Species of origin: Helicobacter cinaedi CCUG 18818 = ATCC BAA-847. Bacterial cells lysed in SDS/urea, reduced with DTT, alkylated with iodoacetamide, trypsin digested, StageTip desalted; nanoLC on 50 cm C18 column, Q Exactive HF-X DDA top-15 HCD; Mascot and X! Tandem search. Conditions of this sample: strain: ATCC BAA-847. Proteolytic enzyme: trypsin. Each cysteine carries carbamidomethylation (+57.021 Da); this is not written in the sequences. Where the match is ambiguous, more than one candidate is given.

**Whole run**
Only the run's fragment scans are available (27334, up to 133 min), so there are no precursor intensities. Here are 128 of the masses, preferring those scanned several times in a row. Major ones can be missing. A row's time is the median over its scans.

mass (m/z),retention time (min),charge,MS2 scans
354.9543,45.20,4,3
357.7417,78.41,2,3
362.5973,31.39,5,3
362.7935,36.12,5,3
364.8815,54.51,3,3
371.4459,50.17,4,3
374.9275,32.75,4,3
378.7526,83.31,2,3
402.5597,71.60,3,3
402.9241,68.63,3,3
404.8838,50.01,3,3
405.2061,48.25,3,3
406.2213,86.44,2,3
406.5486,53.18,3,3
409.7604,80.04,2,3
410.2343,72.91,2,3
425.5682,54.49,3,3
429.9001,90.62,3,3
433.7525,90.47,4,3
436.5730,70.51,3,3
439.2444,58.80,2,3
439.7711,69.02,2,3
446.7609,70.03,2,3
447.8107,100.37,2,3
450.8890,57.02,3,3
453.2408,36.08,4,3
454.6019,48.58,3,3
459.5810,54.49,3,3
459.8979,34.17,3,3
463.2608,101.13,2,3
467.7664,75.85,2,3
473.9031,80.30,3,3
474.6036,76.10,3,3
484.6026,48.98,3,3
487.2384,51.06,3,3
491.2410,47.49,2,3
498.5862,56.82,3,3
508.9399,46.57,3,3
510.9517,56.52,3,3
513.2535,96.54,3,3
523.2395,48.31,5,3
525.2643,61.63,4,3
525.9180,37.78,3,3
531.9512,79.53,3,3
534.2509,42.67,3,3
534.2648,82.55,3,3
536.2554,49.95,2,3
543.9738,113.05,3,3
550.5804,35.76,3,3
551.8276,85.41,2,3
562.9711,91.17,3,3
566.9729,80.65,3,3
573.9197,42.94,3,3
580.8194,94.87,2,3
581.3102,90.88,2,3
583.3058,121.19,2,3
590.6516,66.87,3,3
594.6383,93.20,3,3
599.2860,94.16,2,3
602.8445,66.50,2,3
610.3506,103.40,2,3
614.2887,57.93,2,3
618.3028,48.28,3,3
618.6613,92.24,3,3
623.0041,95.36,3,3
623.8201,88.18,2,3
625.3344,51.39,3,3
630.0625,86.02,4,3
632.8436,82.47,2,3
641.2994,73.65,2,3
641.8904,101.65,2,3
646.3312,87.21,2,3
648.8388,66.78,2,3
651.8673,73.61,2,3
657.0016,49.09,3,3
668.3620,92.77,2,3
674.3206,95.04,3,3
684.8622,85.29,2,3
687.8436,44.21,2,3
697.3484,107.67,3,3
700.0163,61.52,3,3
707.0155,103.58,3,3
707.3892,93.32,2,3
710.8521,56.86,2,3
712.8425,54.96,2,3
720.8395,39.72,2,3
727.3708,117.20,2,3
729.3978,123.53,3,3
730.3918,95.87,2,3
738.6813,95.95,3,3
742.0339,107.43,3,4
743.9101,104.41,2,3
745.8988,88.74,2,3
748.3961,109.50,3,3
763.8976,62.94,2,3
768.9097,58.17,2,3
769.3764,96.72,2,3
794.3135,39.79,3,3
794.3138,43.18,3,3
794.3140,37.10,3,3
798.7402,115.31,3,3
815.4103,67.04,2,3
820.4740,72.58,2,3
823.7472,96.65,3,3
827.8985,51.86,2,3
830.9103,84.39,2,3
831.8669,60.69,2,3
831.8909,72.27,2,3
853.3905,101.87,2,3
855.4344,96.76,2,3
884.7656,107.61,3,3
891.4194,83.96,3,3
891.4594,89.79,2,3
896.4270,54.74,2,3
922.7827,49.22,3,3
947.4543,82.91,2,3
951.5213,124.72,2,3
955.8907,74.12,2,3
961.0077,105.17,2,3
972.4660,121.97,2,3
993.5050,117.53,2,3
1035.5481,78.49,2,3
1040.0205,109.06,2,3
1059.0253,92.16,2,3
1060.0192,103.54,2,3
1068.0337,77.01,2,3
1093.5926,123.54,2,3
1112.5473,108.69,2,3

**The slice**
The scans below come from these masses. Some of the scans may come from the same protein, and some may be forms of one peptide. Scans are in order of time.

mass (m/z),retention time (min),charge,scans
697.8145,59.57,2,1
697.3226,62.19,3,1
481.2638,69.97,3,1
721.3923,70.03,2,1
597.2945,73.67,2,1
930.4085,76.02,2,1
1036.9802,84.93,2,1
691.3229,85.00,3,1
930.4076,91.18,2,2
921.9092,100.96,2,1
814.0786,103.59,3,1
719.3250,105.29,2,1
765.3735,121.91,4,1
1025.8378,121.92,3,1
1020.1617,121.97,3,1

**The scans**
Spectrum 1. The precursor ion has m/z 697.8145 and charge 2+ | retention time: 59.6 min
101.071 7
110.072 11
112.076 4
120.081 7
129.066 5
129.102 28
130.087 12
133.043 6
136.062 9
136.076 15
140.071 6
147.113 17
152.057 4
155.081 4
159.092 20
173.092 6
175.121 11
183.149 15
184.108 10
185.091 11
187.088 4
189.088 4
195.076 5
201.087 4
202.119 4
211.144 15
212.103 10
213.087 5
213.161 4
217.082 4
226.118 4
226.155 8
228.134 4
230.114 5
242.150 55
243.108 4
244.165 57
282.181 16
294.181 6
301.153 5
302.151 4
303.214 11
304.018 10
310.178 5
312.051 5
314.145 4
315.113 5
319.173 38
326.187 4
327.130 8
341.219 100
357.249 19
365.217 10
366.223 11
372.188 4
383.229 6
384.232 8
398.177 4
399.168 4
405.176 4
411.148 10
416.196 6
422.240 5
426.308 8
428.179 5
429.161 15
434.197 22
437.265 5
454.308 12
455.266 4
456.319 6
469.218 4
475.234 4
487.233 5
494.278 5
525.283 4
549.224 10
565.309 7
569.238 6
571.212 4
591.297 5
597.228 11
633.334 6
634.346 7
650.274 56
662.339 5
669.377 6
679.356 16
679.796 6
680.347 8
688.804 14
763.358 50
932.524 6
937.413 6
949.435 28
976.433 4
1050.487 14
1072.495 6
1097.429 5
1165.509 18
Candidates: {"QTDTWITDDGSR": "99%"}
Protein: Lipoprotein (HCBAA847_1004, A0AAI8MNN3)
Fragment matches: 101.071 is a1, 159.092 is Imm-W, 175.121 is y1, 202.119 is a2, 212.103 is b2-H2O, 213.087 is b2-NH3, 230.114 is b2, 302.151 is y3-NH3, 319.173 is y3, 327.130 is b3-H2O, 416.196 is y4-H2O, 428.179 is b4-H2O, 429.161 is b4-NH3, 434.197 is y4, 549.224 is y5, 650.274 is y6, 688.804 is precursor-H2O++, 763.358 is y7, 949.435 is y8, 1050.487 is y9, 1165.509 is y10

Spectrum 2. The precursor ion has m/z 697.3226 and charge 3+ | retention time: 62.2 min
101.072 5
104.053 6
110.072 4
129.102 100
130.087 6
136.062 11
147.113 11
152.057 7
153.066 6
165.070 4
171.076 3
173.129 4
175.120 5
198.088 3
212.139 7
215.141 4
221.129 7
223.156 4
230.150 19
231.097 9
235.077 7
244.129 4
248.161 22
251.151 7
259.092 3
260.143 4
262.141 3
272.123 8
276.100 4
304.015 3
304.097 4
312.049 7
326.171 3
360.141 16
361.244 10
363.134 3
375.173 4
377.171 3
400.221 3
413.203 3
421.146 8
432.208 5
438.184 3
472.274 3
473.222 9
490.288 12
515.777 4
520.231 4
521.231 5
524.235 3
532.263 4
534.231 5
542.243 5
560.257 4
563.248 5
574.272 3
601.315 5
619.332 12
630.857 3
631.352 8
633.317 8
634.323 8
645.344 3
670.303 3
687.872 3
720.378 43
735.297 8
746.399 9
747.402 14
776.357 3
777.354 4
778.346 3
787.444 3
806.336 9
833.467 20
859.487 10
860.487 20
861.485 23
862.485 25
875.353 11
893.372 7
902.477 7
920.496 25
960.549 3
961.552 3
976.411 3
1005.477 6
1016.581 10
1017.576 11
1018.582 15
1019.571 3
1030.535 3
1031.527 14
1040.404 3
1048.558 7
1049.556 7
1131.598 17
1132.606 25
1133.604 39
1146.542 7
Candidates: {"TKSDMGDASM[Oxidation]QSITEEITK at M+2": "99%"}
Protein: Lipoprotein (HCBAA847_1004, A0AAI8MNN3)
Fragment matches: 101.072 is Imm-Q, 104.053 is Imm-M, 129.102 is y1-H2O, 130.087 is y1-NH3, 147.113 is y1, 212.139 is b2-H2O, 230.150 is b2, 248.161 is y2, 304.097 is int DMG, 360.141 is int TEE, 361.244 is y3, 363.134 is int SM[Oxidation]Q, 432.208 is b4, 438.184 is b9-H2O++, 472.274 is y4-H2O, 473.222 is int ITEE, 490.288 is y4, 515.777 is y9-H2O++, 563.248 is b5, 601.315 is y5-H2O, 619.332 is y5, 720.378 is y6, 735.297 is b7, 778.346 is a8, 806.336 is b8, 833.467 is y7, 875.353 is b9-H2O, 893.372 is b9, 902.477 is y8-H2O, 920.496 is y8, 976.411 is b10-CH4SO, 1030.535 is y9-H2O, 1031.527 is y9-NH3, 1040.404 is b10, 1048.558 is y9, 1049.556 is y9 13C, 1131.598 is y10-CH4SO, 1132.606 is y10-CH4SO 13C, 1133.604 is y10-CH4SO 13C2

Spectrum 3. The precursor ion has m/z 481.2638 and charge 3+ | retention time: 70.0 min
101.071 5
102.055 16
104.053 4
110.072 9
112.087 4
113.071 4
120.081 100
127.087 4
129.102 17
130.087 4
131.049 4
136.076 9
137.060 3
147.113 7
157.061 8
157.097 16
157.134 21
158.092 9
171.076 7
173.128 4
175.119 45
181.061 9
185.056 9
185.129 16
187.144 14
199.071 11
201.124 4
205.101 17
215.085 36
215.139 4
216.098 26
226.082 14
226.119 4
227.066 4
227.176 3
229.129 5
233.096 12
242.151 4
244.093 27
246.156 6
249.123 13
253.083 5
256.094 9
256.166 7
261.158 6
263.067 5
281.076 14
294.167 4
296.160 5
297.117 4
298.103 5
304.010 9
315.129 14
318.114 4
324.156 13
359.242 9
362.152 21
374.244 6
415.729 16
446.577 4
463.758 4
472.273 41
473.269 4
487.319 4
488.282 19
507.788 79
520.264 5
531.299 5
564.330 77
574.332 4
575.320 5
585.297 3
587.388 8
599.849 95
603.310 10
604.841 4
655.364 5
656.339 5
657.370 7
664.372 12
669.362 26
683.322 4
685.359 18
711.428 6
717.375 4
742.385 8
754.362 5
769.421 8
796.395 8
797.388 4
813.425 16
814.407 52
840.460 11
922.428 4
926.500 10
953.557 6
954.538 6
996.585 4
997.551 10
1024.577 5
Candidates: {"NEALALARDEIAR": "99%"}
Protein: Lipoprotein (HCBAA847_1004, A0AAI8MNN3)
Fragment matches: 102.055 is Imm-E, 112.087 is Imm-R-NH3, 157.134 is int AL-CO, 158.092 is y1-NH3, 175.119 is y1, 185.129 is int AL, 216.098 is a2, 226.082 is b2-H2O, 227.066 is b2-NH3, 229.129 is y2-NH3, 244.093 is b2, 246.156 is y2, 256.166 is int ALA, 297.117 is b3-H2O, 298.103 is b3-NH3, 315.129 is b3, 359.242 is y3, 415.729 is y7++, 463.758 is y8-NH3++, 472.273 is y8++, 488.282 is y4, 507.788 is y9++, 564.330 is y10++, 585.297 is y5-H2O, 599.849 is y11++, 603.310 is y5, 655.364 is y12-H2O++, 664.372 is y12++, 742.385 is y6-NH3, 813.425 is y7-NH3, 926.500 is y8-NH3, 997.551 is y9-NH3

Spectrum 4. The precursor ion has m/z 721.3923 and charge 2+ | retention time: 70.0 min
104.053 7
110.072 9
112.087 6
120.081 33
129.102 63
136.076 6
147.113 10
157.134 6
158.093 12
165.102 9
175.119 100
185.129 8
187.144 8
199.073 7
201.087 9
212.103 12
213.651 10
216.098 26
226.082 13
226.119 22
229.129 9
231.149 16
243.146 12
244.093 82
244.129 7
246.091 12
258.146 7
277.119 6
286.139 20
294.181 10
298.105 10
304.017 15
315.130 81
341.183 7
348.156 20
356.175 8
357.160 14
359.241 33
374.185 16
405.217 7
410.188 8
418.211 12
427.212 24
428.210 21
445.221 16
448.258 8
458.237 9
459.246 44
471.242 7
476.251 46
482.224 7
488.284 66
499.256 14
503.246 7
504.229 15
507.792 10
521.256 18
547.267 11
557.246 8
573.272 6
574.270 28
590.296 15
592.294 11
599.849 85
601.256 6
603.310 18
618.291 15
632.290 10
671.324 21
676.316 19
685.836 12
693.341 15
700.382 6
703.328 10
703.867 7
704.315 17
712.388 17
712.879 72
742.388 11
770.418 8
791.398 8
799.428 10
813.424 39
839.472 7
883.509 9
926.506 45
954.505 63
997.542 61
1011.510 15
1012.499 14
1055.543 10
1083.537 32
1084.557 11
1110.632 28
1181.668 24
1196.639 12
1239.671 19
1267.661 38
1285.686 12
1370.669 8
Same neutral mass as scan 3, in a different charge state and at about the same time. Recurring here: that scan's b2, b3, y1, y3, y4, y5, y9++ and y11++.
Candidates: {"NEALALARDEIAR": "99%"}
Protein: Lipoprotein (HCBAA847_1004, A0AAI8MNN3)
Fragment matches: 112.087 is Imm-R-NH3, 157.134 is int AL-CO, 158.093 is y1-NH3, 175.119 is y1, 185.129 is int AL, 201.087 is int EA, 216.098 is a2, 226.082 is b2-H2O, 229.129 is y2-NH3, 244.093 is b2, 298.105 is b3-NH3, 315.130 is b3, 359.241 is y3, 428.210 is b4, 482.224 is b5-NH3, 488.284 is y4, 499.256 is b5, 507.792 is y9++, 590.296 is b11-NH3++, 599.849 is y11++, 603.310 is y5, 712.388 is precursor-H2O++, 712.879 is precursor-NH3++, 742.388 is y6-NH3, 813.424 is y7-NH3, 839.472 is b8, 926.506 is y8-NH3, 954.505 is b9, 997.542 is y9-NH3, 1055.543 is a10, 1083.537 is b10, 1110.632 is y10-NH3, 1181.668 is y11-NH3, 1196.639 is b11, 1239.671 is a12, 1267.661 is b12

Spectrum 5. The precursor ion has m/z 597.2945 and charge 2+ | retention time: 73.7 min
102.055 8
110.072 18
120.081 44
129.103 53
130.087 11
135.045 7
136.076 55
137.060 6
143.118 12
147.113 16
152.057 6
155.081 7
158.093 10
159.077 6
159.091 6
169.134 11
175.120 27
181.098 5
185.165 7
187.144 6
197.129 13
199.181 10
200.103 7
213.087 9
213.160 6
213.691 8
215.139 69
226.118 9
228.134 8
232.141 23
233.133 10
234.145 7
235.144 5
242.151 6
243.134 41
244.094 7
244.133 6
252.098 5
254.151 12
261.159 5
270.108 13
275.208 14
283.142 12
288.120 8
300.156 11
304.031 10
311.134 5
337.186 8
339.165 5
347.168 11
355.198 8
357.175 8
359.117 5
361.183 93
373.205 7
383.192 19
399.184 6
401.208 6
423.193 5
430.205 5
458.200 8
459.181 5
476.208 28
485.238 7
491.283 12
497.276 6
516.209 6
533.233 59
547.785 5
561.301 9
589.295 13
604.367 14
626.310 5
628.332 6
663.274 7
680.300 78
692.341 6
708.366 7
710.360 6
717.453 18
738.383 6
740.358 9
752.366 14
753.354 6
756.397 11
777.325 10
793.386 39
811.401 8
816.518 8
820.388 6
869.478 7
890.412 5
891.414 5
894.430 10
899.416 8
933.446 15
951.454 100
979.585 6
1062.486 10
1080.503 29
Candidates: {"TPTEGQEYIR": "45%"}
Protein: Uncharacterized protein (HCBAA847_1403, A0AAI8MN24), if the peptide is right
Fragment matches: 102.055 is Imm-E, 136.076 is Imm-Y, 158.093 is y1-NH3, 175.120 is y1, 181.098 is b2-H2O, 300.156 is b3, 383.192 is y6++, 708.366 is y5, 894.430 is y7

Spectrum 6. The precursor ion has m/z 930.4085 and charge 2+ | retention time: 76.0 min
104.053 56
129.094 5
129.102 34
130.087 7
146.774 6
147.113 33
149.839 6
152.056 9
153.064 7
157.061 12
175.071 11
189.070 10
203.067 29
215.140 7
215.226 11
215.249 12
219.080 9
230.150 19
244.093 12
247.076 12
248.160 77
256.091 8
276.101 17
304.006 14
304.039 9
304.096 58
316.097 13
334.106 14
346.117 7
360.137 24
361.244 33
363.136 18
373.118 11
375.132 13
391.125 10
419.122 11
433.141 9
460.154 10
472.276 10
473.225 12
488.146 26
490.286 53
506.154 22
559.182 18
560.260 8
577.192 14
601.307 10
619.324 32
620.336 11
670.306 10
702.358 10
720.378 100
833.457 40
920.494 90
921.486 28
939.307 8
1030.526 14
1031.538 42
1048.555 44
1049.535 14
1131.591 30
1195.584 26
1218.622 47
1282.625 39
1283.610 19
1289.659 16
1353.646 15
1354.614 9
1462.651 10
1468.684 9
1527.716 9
Candidates: {"SDMGDASM[Oxidation]QSITEEITK at M+1": "99%"}
Protein: Lipoprotein (HCBAA847_1004, A0AAI8MNN3)
Fragment matches: 104.053 is Imm-M, 129.102 is y1-H2O, 130.087 is y1-NH3, 147.113 is y1, 175.071 is a2, 189.070 is int MG, 203.067 is b2, 215.140 is int IT, 219.080 is int DM-CO, 230.150 is y2-H2O, 244.093 is int GDA, 247.076 is int DM, 248.160 is y2, 276.101 is int M[Oxidation]Q, 304.096 is int DMG, 316.097 is b3-H2O, 334.106 is b3, 361.244 is y3, 363.136 is a4, 373.118 is b4-H2O, 375.132 is int MGDA, 391.125 is b4, 419.122 is int DMGD, 472.276 is y4-H2O, 473.225 is int ITEE, 488.146 is b5-H2O, 490.286 is y4, 506.154 is b5, 559.182 is b6-H2O, 577.192 is b6, 619.324 is y5, 702.358 is y6-H2O, 720.378 is y6, 833.457 is y7, 920.494 is y8, 939.307 is b9, 1030.526 is y9-H2O, 1031.538 is y9-NH3, 1048.555 is y9, 1131.591 is y10-CH4SO, 1195.584 is y10, 1218.622 is y11-CH4SO, 1282.625 is y11, 1289.659 is y12-CH4SO, 1353.646 is y12, 1468.684 is y13

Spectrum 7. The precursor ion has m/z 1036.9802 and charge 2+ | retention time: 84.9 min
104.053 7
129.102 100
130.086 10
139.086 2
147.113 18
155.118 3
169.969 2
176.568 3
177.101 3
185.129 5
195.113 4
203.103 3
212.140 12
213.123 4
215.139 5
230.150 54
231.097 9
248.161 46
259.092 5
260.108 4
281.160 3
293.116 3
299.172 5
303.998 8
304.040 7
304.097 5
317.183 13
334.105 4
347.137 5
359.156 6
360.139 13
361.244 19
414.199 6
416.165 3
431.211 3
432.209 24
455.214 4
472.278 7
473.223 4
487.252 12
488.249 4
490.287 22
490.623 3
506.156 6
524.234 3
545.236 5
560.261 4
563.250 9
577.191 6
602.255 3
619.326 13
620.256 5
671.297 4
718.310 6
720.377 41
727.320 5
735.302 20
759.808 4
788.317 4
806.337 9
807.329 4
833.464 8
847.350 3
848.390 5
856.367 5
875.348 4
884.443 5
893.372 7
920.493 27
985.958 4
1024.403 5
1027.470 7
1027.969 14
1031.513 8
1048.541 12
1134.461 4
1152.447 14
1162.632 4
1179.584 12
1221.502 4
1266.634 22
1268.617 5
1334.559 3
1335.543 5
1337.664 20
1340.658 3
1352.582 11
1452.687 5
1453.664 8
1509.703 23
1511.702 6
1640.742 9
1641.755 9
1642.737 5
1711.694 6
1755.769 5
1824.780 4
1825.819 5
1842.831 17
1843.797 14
Candidates: {"TKSDMGDASMQSITEEITK at M+1": "99%"}
Protein: Lipoprotein (HCBAA847_1004, A0AAI8MNN3)
Fragment matches: 104.053 is Imm-M, 129.102 is y1-H2O, 130.086 is y1-NH3, 147.113 is y1, 203.103 is int TE-CO, 212.140 is b2-H2O, 213.123 is b2-NH3, 215.139 is int IT, 230.150 is b2, 231.097 is int TE, 248.161 is y2, 259.092 is int EE, 260.108 is int MQ, 299.172 is b3-H2O, 304.097 is int DMG, 317.183 is b3, 334.105 is int SDM, 347.137 is int SMQ, 360.139 is int TEE, 361.244 is y3, 414.199 is b4-H2O, 431.211 is int SITE, 432.209 is b4, 472.278 is y4-H2O, 473.223 is int ITEE, 490.287 is y4, 545.236 is b5-H2O, 563.250 is b5, 602.255 is b6-H2O, 619.326 is y5, 620.256 is b12++, 718.310 is b14-H2O++, 720.377 is y6, 727.320 is b14++, 735.302 is b7, 788.317 is b8-H2O, 806.337 is b8, 833.464 is y7, 847.350 is b16-H2O++, 856.367 is b16++, 875.348 is b9-H2O, 893.372 is b9, 920.493 is y8, 985.958 is y18++, 1024.403 is b10, 1027.470 is precursor-H2O++, 1027.969 is precursor-NH3++, 1031.513 is y9-NH3, 1048.541 is y9, 1134.461 is b11-H2O, 1152.447 is b11, 1179.584 is y10, 1221.502 is b12-H2O, 1266.634 is y11, 1334.559 is b13-H2O, 1335.543 is b13-NH3, 1337.664 is y12, 1352.582 is b13, 1452.687 is y13, 1509.703 is y14, 1640.742 is y15, 1641.755 is y15 13C, 1711.694 is b16, 1755.769 is y16, 1824.780 is b17, 1842.831 is y17

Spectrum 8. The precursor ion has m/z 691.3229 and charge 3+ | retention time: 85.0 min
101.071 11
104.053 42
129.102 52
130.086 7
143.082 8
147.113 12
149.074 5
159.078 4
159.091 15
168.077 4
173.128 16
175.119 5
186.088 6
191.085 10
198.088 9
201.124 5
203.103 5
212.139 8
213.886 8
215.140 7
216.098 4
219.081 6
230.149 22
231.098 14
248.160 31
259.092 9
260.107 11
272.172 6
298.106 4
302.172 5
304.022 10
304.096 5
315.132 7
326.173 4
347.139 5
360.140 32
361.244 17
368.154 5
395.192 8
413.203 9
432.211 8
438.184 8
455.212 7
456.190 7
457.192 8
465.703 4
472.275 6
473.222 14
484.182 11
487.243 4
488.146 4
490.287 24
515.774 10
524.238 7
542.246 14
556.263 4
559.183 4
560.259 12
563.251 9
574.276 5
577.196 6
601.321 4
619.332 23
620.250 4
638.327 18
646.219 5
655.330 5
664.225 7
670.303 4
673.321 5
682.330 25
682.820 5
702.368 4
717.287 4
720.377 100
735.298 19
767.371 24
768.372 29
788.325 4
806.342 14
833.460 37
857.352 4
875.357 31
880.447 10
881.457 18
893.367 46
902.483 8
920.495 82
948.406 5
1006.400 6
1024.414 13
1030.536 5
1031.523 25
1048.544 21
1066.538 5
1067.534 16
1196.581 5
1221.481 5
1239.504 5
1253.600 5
Candidates: {"TKSDMGDASMQSITEEITK": "99%"}
Protein: Lipoprotein (HCBAA847_1004, A0AAI8MNN3)
Fragment matches: 101.071 is Imm-Q, 104.053 is Imm-M, 129.102 is y1-H2O, 130.086 is y1-NH3, 147.113 is y1, 159.078 is int AS, 173.128 is int SI-CO, 191.085 is int SM-CO, 198.088 is int QS-H2O, 201.124 is int SI, 203.103 is int TE-CO, 212.139 is b2-H2O, 215.140 is int IT, 216.098 is int QS, 219.081 is int SM, 230.149 is b2, 231.098 is int TE, 248.160 is y2, 259.092 is int EE, 260.107 is int MQ, 302.172 is int SIT, 304.096 is int DMG, 347.139 is int SMQ, 360.140 is int TEE, 361.244 is y3, 368.154 is b7++, 432.211 is b4, 438.184 is b9-H2O++, 472.275 is y4-H2O, 473.222 is int ITEE, 490.287 is y4, 515.774 is y9-H2O++, 563.251 is b5, 601.321 is y5-H2O, 619.332 is y5, 620.250 is b12++, 702.368 is y6-H2O, 717.287 is b7-H2O, 720.377 is y6, 735.298 is b7, 788.325 is b8-H2O, 806.342 is b8, 833.460 is y7, 875.357 is b9-H2O, 893.367 is b9, 902.483 is y8-H2O, 920.495 is y8, 1006.400 is b10-H2O, 1024.414 is b10, 1030.536 is y9-H2O, 1031.523 is y9-NH3, 1048.544 is y9, 1221.481 is b12-H2O, 1239.504 is b12
Likely interfering peptide: QGEWLESGATFR/2 at m/z 690.83, with 175.119 is y1, 186.088 is b2, 315.132 is b3, 638.327 is y6, 767.371 is y7, 880.447 is y8, 1066.538 is y9

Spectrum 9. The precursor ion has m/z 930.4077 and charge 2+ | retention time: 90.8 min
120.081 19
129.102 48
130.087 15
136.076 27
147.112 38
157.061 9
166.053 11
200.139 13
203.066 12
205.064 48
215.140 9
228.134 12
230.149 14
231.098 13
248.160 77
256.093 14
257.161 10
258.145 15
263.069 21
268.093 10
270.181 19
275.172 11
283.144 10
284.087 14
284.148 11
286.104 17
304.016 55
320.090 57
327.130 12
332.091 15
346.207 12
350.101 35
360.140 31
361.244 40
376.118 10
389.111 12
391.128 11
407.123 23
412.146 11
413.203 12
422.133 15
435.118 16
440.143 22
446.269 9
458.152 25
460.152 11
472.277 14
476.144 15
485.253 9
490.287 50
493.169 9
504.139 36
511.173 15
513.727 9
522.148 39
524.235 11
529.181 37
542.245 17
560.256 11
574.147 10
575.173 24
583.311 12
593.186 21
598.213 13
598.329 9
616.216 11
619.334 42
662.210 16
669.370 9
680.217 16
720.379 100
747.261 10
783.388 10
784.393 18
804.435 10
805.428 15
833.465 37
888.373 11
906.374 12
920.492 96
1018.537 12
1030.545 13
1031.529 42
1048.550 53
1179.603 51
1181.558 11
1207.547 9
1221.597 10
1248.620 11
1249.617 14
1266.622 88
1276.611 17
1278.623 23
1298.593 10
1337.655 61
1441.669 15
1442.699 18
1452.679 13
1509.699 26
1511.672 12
Candidates: {"SDM[Oxidation]GDASMQSITEEITK at M+1": "99%"}
Protein: Lipoprotein (HCBAA847_1004, A0AAI8MNN3)
Fragment matches: 129.102 is y1-H2O, 130.087 is y1-NH3, 147.112 is y1, 203.066 is b2, 205.064 is int M[Oxidation]G, 215.140 is int IT, 230.149 is y2-H2O, 231.098 is int TE, 248.160 is y2, 263.069 is int DM[Oxidation], 286.104 is b3-CH4SO, 320.090 is int DM[Oxidation]G, 332.091 is b3-H2O, 350.101 is b3, 360.140 is int TEE, 361.244 is y3, 389.111 is b4-H2O, 391.128 is int M[Oxidation]GDA, 407.123 is b4, 435.118 is int DM[Oxidation]GD, 458.152 is b5-CH4SO, 472.277 is y4-H2O, 490.287 is y4, 504.139 is b5-H2O, 522.148 is b5, 575.173 is b6-H2O, 593.186 is b6, 616.216 is b7-CH4SO, 619.334 is y5, 662.210 is b7-H2O, 680.217 is b7, 720.379 is y6, 747.261 is b8-CH4SO, 833.465 is y7, 920.492 is y8, 1030.545 is y9-H2O, 1031.529 is y9-NH3, 1048.550 is y9, 1248.620 is y11-H2O, 1249.617 is y11-H2O 13C, 1266.622 is y11, 1337.655 is y12, 1452.679 is y13, 1509.699 is y14

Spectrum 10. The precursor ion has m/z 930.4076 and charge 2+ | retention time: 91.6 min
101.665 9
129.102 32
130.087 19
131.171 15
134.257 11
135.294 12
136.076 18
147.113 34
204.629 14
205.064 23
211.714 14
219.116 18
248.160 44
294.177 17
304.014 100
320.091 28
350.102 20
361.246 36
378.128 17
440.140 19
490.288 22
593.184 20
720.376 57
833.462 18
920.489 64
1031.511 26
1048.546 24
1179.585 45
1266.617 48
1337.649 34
Candidates: {"SDM[Oxidation]GDASMQSITEEITK at M+1": "99%"}
Protein: Lipoprotein (HCBAA847_1004, A0AAI8MNN3)
Fragment matches: 129.102 is y1-H2O, 130.087 is y1-NH3, 147.113 is y1, 205.064 is int M[Oxidation]G, 248.160 is y2, 320.091 is int DM[Oxidation]G, 350.102 is b3, 361.246 is y3, 490.288 is y4, 593.184 is b6, 720.376 is y6, 833.462 is y7, 920.489 is y8, 1031.511 is y9-NH3, 1048.546 is y9, 1179.585 is y10, 1266.617 is y11, 1337.649 is y12

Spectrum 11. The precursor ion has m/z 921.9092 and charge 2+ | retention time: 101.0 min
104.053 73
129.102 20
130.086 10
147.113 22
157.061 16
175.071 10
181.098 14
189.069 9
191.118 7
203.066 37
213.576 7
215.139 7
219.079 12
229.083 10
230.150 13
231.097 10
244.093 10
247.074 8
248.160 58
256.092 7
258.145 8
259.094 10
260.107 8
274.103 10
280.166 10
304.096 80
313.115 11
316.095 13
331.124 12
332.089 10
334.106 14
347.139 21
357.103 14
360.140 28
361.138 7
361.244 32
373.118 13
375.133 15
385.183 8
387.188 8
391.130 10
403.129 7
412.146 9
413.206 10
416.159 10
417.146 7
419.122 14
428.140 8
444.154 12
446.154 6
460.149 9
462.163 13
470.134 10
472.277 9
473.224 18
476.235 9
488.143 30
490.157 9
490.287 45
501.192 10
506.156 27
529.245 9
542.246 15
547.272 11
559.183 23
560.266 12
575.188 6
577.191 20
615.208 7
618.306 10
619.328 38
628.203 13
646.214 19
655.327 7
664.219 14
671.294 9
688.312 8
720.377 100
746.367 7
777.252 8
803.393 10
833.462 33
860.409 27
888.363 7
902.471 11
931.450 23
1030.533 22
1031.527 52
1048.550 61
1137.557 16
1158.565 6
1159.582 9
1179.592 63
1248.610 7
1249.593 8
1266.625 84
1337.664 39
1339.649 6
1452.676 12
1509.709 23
Relative to scan 8, this peptide measures about 229.14 Da lighter. Shared peaks include that scan's y1, y2, y3, y4, y5, y6, y7 and y9. Moved by the same mass: scan 8's b4 to 203.066 (b2 here), b5 to 334.106 (b3 here), b7 to 506.156 (b5 here), b8 to 577.191 (b6 here), b9 to 664.219 (b7 here).
Candidates: {"SDMGDASMQSITEEITK": "99%"}
Protein: Lipoprotein (HCBAA847_1004, A0AAI8MNN3)
Fragment matches: 104.053 is Imm-M, 129.102 is y1-H2O, 130.086 is y1-NH3, 147.113 is y1, 175.071 is a2, 189.069 is int MG, 203.066 is b2, 215.139 is int IT, 219.079 is int SM, 230.150 is y2-H2O, 231.097 is int TE, 244.093 is int GDA, 247.074 is int DM, 248.160 is y2, 256.092 is int DAS-H2O, 259.094 is int EE, 260.107 is int MQ, 274.103 is int DAS, 304.096 is int DMG, 316.095 is b3-H2O, 331.124 is int GDAS, 334.106 is b3, 347.139 is int SMQ, 360.140 is int TEE, 361.244 is y3, 373.118 is b4-H2O, 375.133 is int MGDA, 391.130 is b4, 419.122 is int DMGD, 472.277 is y4-H2O, 473.224 is int ITEE, 488.143 is b5-H2O, 490.287 is y4, 506.156 is b5, 559.183 is b6-H2O, 577.191 is b6, 619.328 is y5, 646.214 is b7-H2O, 664.219 is b7, 720.377 is y6, 777.252 is b8-H2O, 833.462 is y7, 1030.533 is y9-H2O, 1031.527 is y9-NH3, 1048.550 is y9, 1179.592 is y10, 1248.610 is y11-H2O, 1249.593 is y11-NH3, 1266.625 is y11, 1337.664 is y12, 1452.676 is y13, 1509.709 is y14
Likely interfering peptide: AFEEKFGVSAAPTVVAGAVAGGGAAAAEEK/3 at m/z 921.47, with 476.235 is y4, 547.272 is y5, 618.306 is y6, 746.367 is y8, 803.393 is y9, 860.409 is y10, 931.450 is y11, 1137.557 is b11

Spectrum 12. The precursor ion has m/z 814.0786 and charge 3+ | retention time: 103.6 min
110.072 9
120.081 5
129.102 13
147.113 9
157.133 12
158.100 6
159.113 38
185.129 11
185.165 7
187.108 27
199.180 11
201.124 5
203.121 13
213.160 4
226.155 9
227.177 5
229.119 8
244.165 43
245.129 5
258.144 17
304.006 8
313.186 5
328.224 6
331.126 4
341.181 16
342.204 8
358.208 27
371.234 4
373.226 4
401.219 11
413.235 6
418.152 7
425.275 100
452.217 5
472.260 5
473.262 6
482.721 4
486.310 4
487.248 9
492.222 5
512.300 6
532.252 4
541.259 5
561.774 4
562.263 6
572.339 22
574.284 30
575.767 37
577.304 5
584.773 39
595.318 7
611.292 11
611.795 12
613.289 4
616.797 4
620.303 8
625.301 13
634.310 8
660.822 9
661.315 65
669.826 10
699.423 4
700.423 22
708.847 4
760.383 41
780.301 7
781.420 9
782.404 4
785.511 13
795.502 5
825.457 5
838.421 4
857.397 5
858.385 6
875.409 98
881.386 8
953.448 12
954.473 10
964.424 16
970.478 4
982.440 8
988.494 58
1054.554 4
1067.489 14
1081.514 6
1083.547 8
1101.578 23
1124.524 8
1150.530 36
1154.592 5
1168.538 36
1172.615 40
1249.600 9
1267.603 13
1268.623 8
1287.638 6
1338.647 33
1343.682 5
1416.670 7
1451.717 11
Candidates: no confident match
Seems to contain ions of: IVEGFEEALEHISR/2 at m/z 814.92, with 213.160 is b2, 342.204 is b3, 825.457 is y7, 875.409 is b8, 988.494 is b9, 1083.547 is y9, 1287.638 is y11, 1416.670 is y12

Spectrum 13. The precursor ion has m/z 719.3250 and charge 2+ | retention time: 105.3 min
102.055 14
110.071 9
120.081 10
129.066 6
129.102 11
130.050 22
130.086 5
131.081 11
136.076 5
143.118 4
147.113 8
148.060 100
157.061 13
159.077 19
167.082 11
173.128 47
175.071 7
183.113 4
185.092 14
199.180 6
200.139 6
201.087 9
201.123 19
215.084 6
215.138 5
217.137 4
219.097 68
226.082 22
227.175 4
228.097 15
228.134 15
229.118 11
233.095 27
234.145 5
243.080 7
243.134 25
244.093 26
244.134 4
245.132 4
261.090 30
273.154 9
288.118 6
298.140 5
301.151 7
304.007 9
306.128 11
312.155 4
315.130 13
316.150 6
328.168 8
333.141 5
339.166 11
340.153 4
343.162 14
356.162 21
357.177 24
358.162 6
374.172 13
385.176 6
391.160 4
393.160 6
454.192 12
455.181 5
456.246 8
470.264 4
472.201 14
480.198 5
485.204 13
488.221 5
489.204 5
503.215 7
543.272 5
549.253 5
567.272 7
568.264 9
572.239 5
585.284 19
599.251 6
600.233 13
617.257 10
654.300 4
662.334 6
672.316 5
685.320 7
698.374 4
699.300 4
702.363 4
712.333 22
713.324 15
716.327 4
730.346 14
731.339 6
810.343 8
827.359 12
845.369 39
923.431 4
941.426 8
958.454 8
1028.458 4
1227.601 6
Candidates: {"EMLENLDLSSSAE": "99%"}
Protein: Lipoprotein (HCBAA847_1004, A0AAI8MNN3)
Fragment matches: 102.055 is a1, 130.050 is y1-H2O, 131.081 is int SA-CO, 148.060 is y1, 157.061 is int SS-H2O, 159.077 is int SA, 173.128 is int LS-CO, 175.071 is int SS, 183.113 is int LS-H2O, 200.139 is int NL-CO, 201.087 is y2-H2O, 201.123 is int LS, 215.138 is int LE-CO, 217.137 is int ML-CO, 219.097 is y2, 226.082 is int EN-H2O, 228.134 is int NL, 229.118 is int LD, 233.095 is a2, 243.080 is b2-H2O, 243.134 is int LE, 244.093 is int EN, 245.132 is int ML, 261.090 is b2, 288.118 is y3-H2O, 298.140 is int DLS-H2O, 306.128 is y3, 316.150 is int DLS, 333.141 is int SSSA, 339.166 is int LEN-H2O, 343.162 is int NLD, 356.162 is b3-H2O, 357.177 is int LEN, 374.172 is b3, 393.160 is y4, 456.246 is int NLDL, 470.264 is int LENL, 472.201 is int ENLD, 480.198 is y5, 485.204 is b4-H2O, 503.215 is b4, 599.251 is b5-H2O, 600.233 is b5-NH3, 617.257 is b5, 712.333 is b6-H2O, 713.324 is b6-NH3, 730.346 is b6, 827.359 is b7-H2O, 845.369 is b7, 941.426 is b8-NH3, 958.454 is b8, 1028.458 is b9-NH3

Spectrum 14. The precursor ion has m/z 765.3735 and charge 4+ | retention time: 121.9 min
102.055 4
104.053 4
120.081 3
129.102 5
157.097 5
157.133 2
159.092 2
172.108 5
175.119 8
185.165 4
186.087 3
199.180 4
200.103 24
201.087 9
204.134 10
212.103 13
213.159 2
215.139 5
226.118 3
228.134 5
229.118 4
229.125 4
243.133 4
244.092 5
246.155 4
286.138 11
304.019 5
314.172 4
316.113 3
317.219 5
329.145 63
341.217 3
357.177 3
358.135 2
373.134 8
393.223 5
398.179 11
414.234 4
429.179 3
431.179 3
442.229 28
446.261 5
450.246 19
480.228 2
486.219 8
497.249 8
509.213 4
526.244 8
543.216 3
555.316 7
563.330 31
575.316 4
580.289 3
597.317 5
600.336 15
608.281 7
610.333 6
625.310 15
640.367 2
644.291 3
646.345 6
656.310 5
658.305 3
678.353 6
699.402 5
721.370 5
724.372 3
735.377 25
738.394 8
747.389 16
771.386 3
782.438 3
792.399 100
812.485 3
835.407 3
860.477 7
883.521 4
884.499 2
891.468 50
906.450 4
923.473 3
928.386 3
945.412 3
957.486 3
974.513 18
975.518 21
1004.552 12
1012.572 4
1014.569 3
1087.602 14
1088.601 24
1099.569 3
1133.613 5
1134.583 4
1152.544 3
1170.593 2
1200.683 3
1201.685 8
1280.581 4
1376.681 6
Candidates: {"GAPNWVLNAGQGDMSAIGDAEIVGGDLGFAR": "99%"}
Protein: Lipoprotein (HCBAA847_1004, A0AAI8MNN3)
Fragment matches: 102.055 is Imm-E, 104.053 is Imm-M, 120.081 is Imm-F, 129.102 is int VG-CO, 157.097 is int VG, 159.092 is Imm-W, 175.119 is y1, 185.165 is int VL-CO, 186.087 is int NA, 201.087 is int AE, 212.103 is int PN, 213.159 is int VL, 215.139 is int EI-CO, 226.118 is b3, 228.134 is int LN, 229.118 is int DL, 243.133 is int EI, 244.092 is int GDA, 246.155 is y2, 286.138 is int IGD, 314.172 is int AEI, 316.113 is int DAE, 329.145 is int VGGD, 357.177 is int AIGD, 358.135 is int GQGD, 373.134 is int GDAE, 393.223 is y3, 398.179 is int PNW, 450.246 is y4, 497.249 is int PNWV, 509.213 is b5-NH3, 526.244 is b5, 563.330 is y5, 597.317 is a6, 608.281 is b6-NH3, 610.333 is int PNWVL, 625.310 is b6, 678.353 is y6, 721.370 is b7-NH3, 724.372 is int PNWVLN, 735.377 is y7, 738.394 is b7, 792.399 is y8, 835.407 is b8-NH3, 891.468 is y9, 906.450 is b9-NH3, 923.473 is b9, 1004.552 is y10, 1376.681 is y14
Likely interfering peptide: LIQDGIGTSVDAIEAIVPQIDK/3 at m/z 765.75, with 600.336 is y5, 640.367 is b6, 699.402 is y6, 812.485 is y7, 883.521 is y8, 1012.572 is y9, 1099.569 is b11, 1170.593 is b12

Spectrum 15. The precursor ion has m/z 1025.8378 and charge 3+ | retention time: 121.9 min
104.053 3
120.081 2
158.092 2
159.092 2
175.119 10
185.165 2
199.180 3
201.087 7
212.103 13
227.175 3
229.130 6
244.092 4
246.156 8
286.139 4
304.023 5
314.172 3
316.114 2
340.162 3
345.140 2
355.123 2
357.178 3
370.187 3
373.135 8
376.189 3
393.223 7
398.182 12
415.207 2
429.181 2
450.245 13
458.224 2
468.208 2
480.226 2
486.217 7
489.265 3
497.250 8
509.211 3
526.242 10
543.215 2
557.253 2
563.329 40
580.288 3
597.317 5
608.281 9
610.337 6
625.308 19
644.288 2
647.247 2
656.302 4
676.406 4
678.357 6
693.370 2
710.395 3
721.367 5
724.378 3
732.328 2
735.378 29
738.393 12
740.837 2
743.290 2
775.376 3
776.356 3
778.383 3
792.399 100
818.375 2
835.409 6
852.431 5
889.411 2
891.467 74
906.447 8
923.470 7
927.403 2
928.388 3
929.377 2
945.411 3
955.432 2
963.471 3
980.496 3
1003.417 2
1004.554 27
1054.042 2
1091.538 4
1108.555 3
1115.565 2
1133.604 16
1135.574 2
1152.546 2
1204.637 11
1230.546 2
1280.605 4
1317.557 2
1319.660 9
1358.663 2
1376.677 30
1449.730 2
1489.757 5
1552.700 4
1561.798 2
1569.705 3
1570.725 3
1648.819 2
Candidates: {"GAPNWVLNAGQGDM[Oxidation]SAIGDAEIVGGDLGFAR at M+1": "90%"}
Protein: Lipoprotein (HCBAA847_1004, A0AAI8MNN3)
Fragment matches: 104.053 is Imm-M, 120.081 is Imm-F, 158.092 is y1-NH3, 159.092 is Imm-W, 175.119 is y1, 201.087 is int AE, 212.103 is int PN, 229.130 is y2-NH3, 244.092 is int GDA, 246.156 is y2, 286.139 is int IGD, 314.172 is int AEI, 316.114 is int DAE, 340.162 is b4, 357.178 is int AIGD, 373.135 is int GDAE, 393.223 is y3, 398.182 is int PNW, 450.245 is y4, 497.250 is int PNWV, 509.211 is b5-NH3, 526.242 is b5, 563.329 is y5, 597.317 is a6, 608.281 is b6-NH3, 610.337 is int PNWVL, 625.308 is b6, 678.357 is y6, 710.395 is a7, 721.367 is b7-NH3, 724.378 is int PNWVLN, 735.378 is y7, 738.393 is b7, 775.376 is y8-NH3, 792.399 is y8, 835.409 is b8-NH3, 852.431 is b8, 891.467 is y9, 906.447 is b9-NH3, 923.470 is b9, 963.471 is b10-NH3, 980.496 is b10, 1004.554 is y10, 1091.538 is b11-NH3, 1108.555 is b11, 1133.604 is y11, 1204.637 is y12, 1280.605 is b13, 1319.660 is y13, 1358.663 is y14-H2O, 1376.677 is y14, 1489.757 is y15

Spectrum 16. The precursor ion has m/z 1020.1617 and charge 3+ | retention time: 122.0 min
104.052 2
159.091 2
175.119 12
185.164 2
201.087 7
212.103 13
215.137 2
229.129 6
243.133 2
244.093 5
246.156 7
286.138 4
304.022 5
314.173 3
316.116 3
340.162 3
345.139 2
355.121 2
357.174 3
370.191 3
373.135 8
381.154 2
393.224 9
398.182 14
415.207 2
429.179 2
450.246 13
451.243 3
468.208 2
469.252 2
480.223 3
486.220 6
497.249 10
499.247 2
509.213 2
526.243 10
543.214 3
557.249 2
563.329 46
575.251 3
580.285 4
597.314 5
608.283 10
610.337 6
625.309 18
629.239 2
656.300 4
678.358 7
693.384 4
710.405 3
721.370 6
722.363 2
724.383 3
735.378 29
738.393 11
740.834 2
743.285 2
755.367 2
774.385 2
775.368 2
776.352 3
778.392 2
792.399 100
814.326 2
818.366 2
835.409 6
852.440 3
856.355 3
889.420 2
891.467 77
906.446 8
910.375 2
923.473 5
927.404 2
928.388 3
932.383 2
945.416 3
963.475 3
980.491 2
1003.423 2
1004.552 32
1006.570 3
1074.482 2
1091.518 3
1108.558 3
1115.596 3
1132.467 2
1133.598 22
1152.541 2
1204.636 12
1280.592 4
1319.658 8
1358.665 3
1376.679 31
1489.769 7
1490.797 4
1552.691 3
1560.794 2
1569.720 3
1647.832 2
The same neutral mass as scan 14, in a different charge state and at about the same time. The peaks in common include that scan's y4, y5, y6, y7, y8, y9, y10 and y14.
Candidates: {"GAPNWVLNAGQGDMSAIGDAEIVGGDLGFAR": "99%"}
Protein: Lipoprotein (HCBAA847_1004, A0AAI8MNN3)
Fragment matches: 104.052 is Imm-M, 159.091 is Imm-W, 175.119 is y1, 201.087 is int AE, 212.103 is int PN, 215.137 is int EI-CO, 229.129 is y2-NH3, 243.133 is int EI, 244.093 is int GDA, 246.156 is y2, 286.138 is int IGD, 314.173 is int AEI, 316.116 is int DAE, 340.162 is b4, 357.174 is int AIGD, 373.135 is int GDAE, 393.224 is y3, 398.182 is int PNW, 450.246 is y4, 497.249 is int PNWV, 509.213 is b5-NH3, 526.243 is b5, 563.329 is y5, 597.314 is a6, 608.283 is b6-NH3, 610.337 is int PNWVL, 625.309 is b6, 678.358 is y6, 721.370 is b7-NH3, 735.378 is y7, 738.393 is b7, 774.385 is y8-H2O, 775.368 is y8-NH3, 792.399 is y8, 835.409 is b8-NH3, 852.440 is b8, 891.467 is y9, 906.446 is b9-NH3, 923.473 is b9, 963.475 is b10-NH3, 980.491 is b10, 1004.552 is y10, 1091.518 is b11-NH3, 1108.558 is b11, 1133.598 is y11, 1152.541 is y24-NH3++, 1204.636 is y12, 1280.592 is b13, 1319.658 is y13, 1358.665 is y14-H2O, 1376.679 is y14, 1489.769 is y15, 1552.691 is b16-NH3, 1560.794 is y16, 1569.720 is b16, 1647.832 is y17

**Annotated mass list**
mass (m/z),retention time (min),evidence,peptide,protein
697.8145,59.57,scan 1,QTDTWITDDGSR,Lipoprotein (A0AAI8MNN3)
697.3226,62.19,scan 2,TKSDMGDASM[Oxidation]QSITEEITK at M+2,Lipoprotein (A0AAI8MNN3)
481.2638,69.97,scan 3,NEALALARDEIAR,Lipoprotein (A0AAI8MNN3)
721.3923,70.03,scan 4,NEALALARDEIAR,Lipoprotein (A0AAI8MNN3)
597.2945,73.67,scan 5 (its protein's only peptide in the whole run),TPTEGQEYIR (only a guess),"Uncharacterized protein (A0AAI8MN24), if the peptide is right (rests on one peptide)"
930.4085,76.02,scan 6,SDMGDASM[Oxidation]QSITEEITK at M+1,Lipoprotein (A0AAI8MNN3)
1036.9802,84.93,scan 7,TKSDMGDASMQSITEEITK at M+1,Lipoprotein (A0AAI8MNN3)
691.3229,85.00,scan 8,TKSDMGDASMQSITEEITK,Lipoprotein (A0AAI8MNN3)
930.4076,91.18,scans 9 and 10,SDM[Oxidation]GDASMQSITEEITK at M+1,Lipoprotein (A0AAI8MNN3)
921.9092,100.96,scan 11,SDMGDASMQSITEEITK,Lipoprotein (A0AAI8MNN3)
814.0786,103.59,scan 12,unknown,-
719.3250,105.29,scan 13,EMLENLDLSSSAE,Lipoprotein (A0AAI8MNN3)
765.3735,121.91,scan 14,GAPNWVLNAGQGDMSAIGDAEIVGGDLGFAR,Lipoprotein (A0AAI8MNN3)
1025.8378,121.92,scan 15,GAPNWVLNAGQGDM[Oxidation]SAIGDAEIVGGDLGFAR at M+1,Lipoprotein (A0AAI8MNN3)
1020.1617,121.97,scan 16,GAPNWVLNAGQGDMSAIGDAEIVGGDLGFAR,Lipoprotein (A0AAI8MNN3)

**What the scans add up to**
- Scans 1, 2, 3, 4, 6, 7, 8, 9, 10, 11, 13, 14, 15 and 16: 6 peptides of Lipoprotein (HCBAA847_1004, A0AAI8MNN3). These scans cover residues 46-89, 106-124, 136-147 and 183-195 of its 195 residues.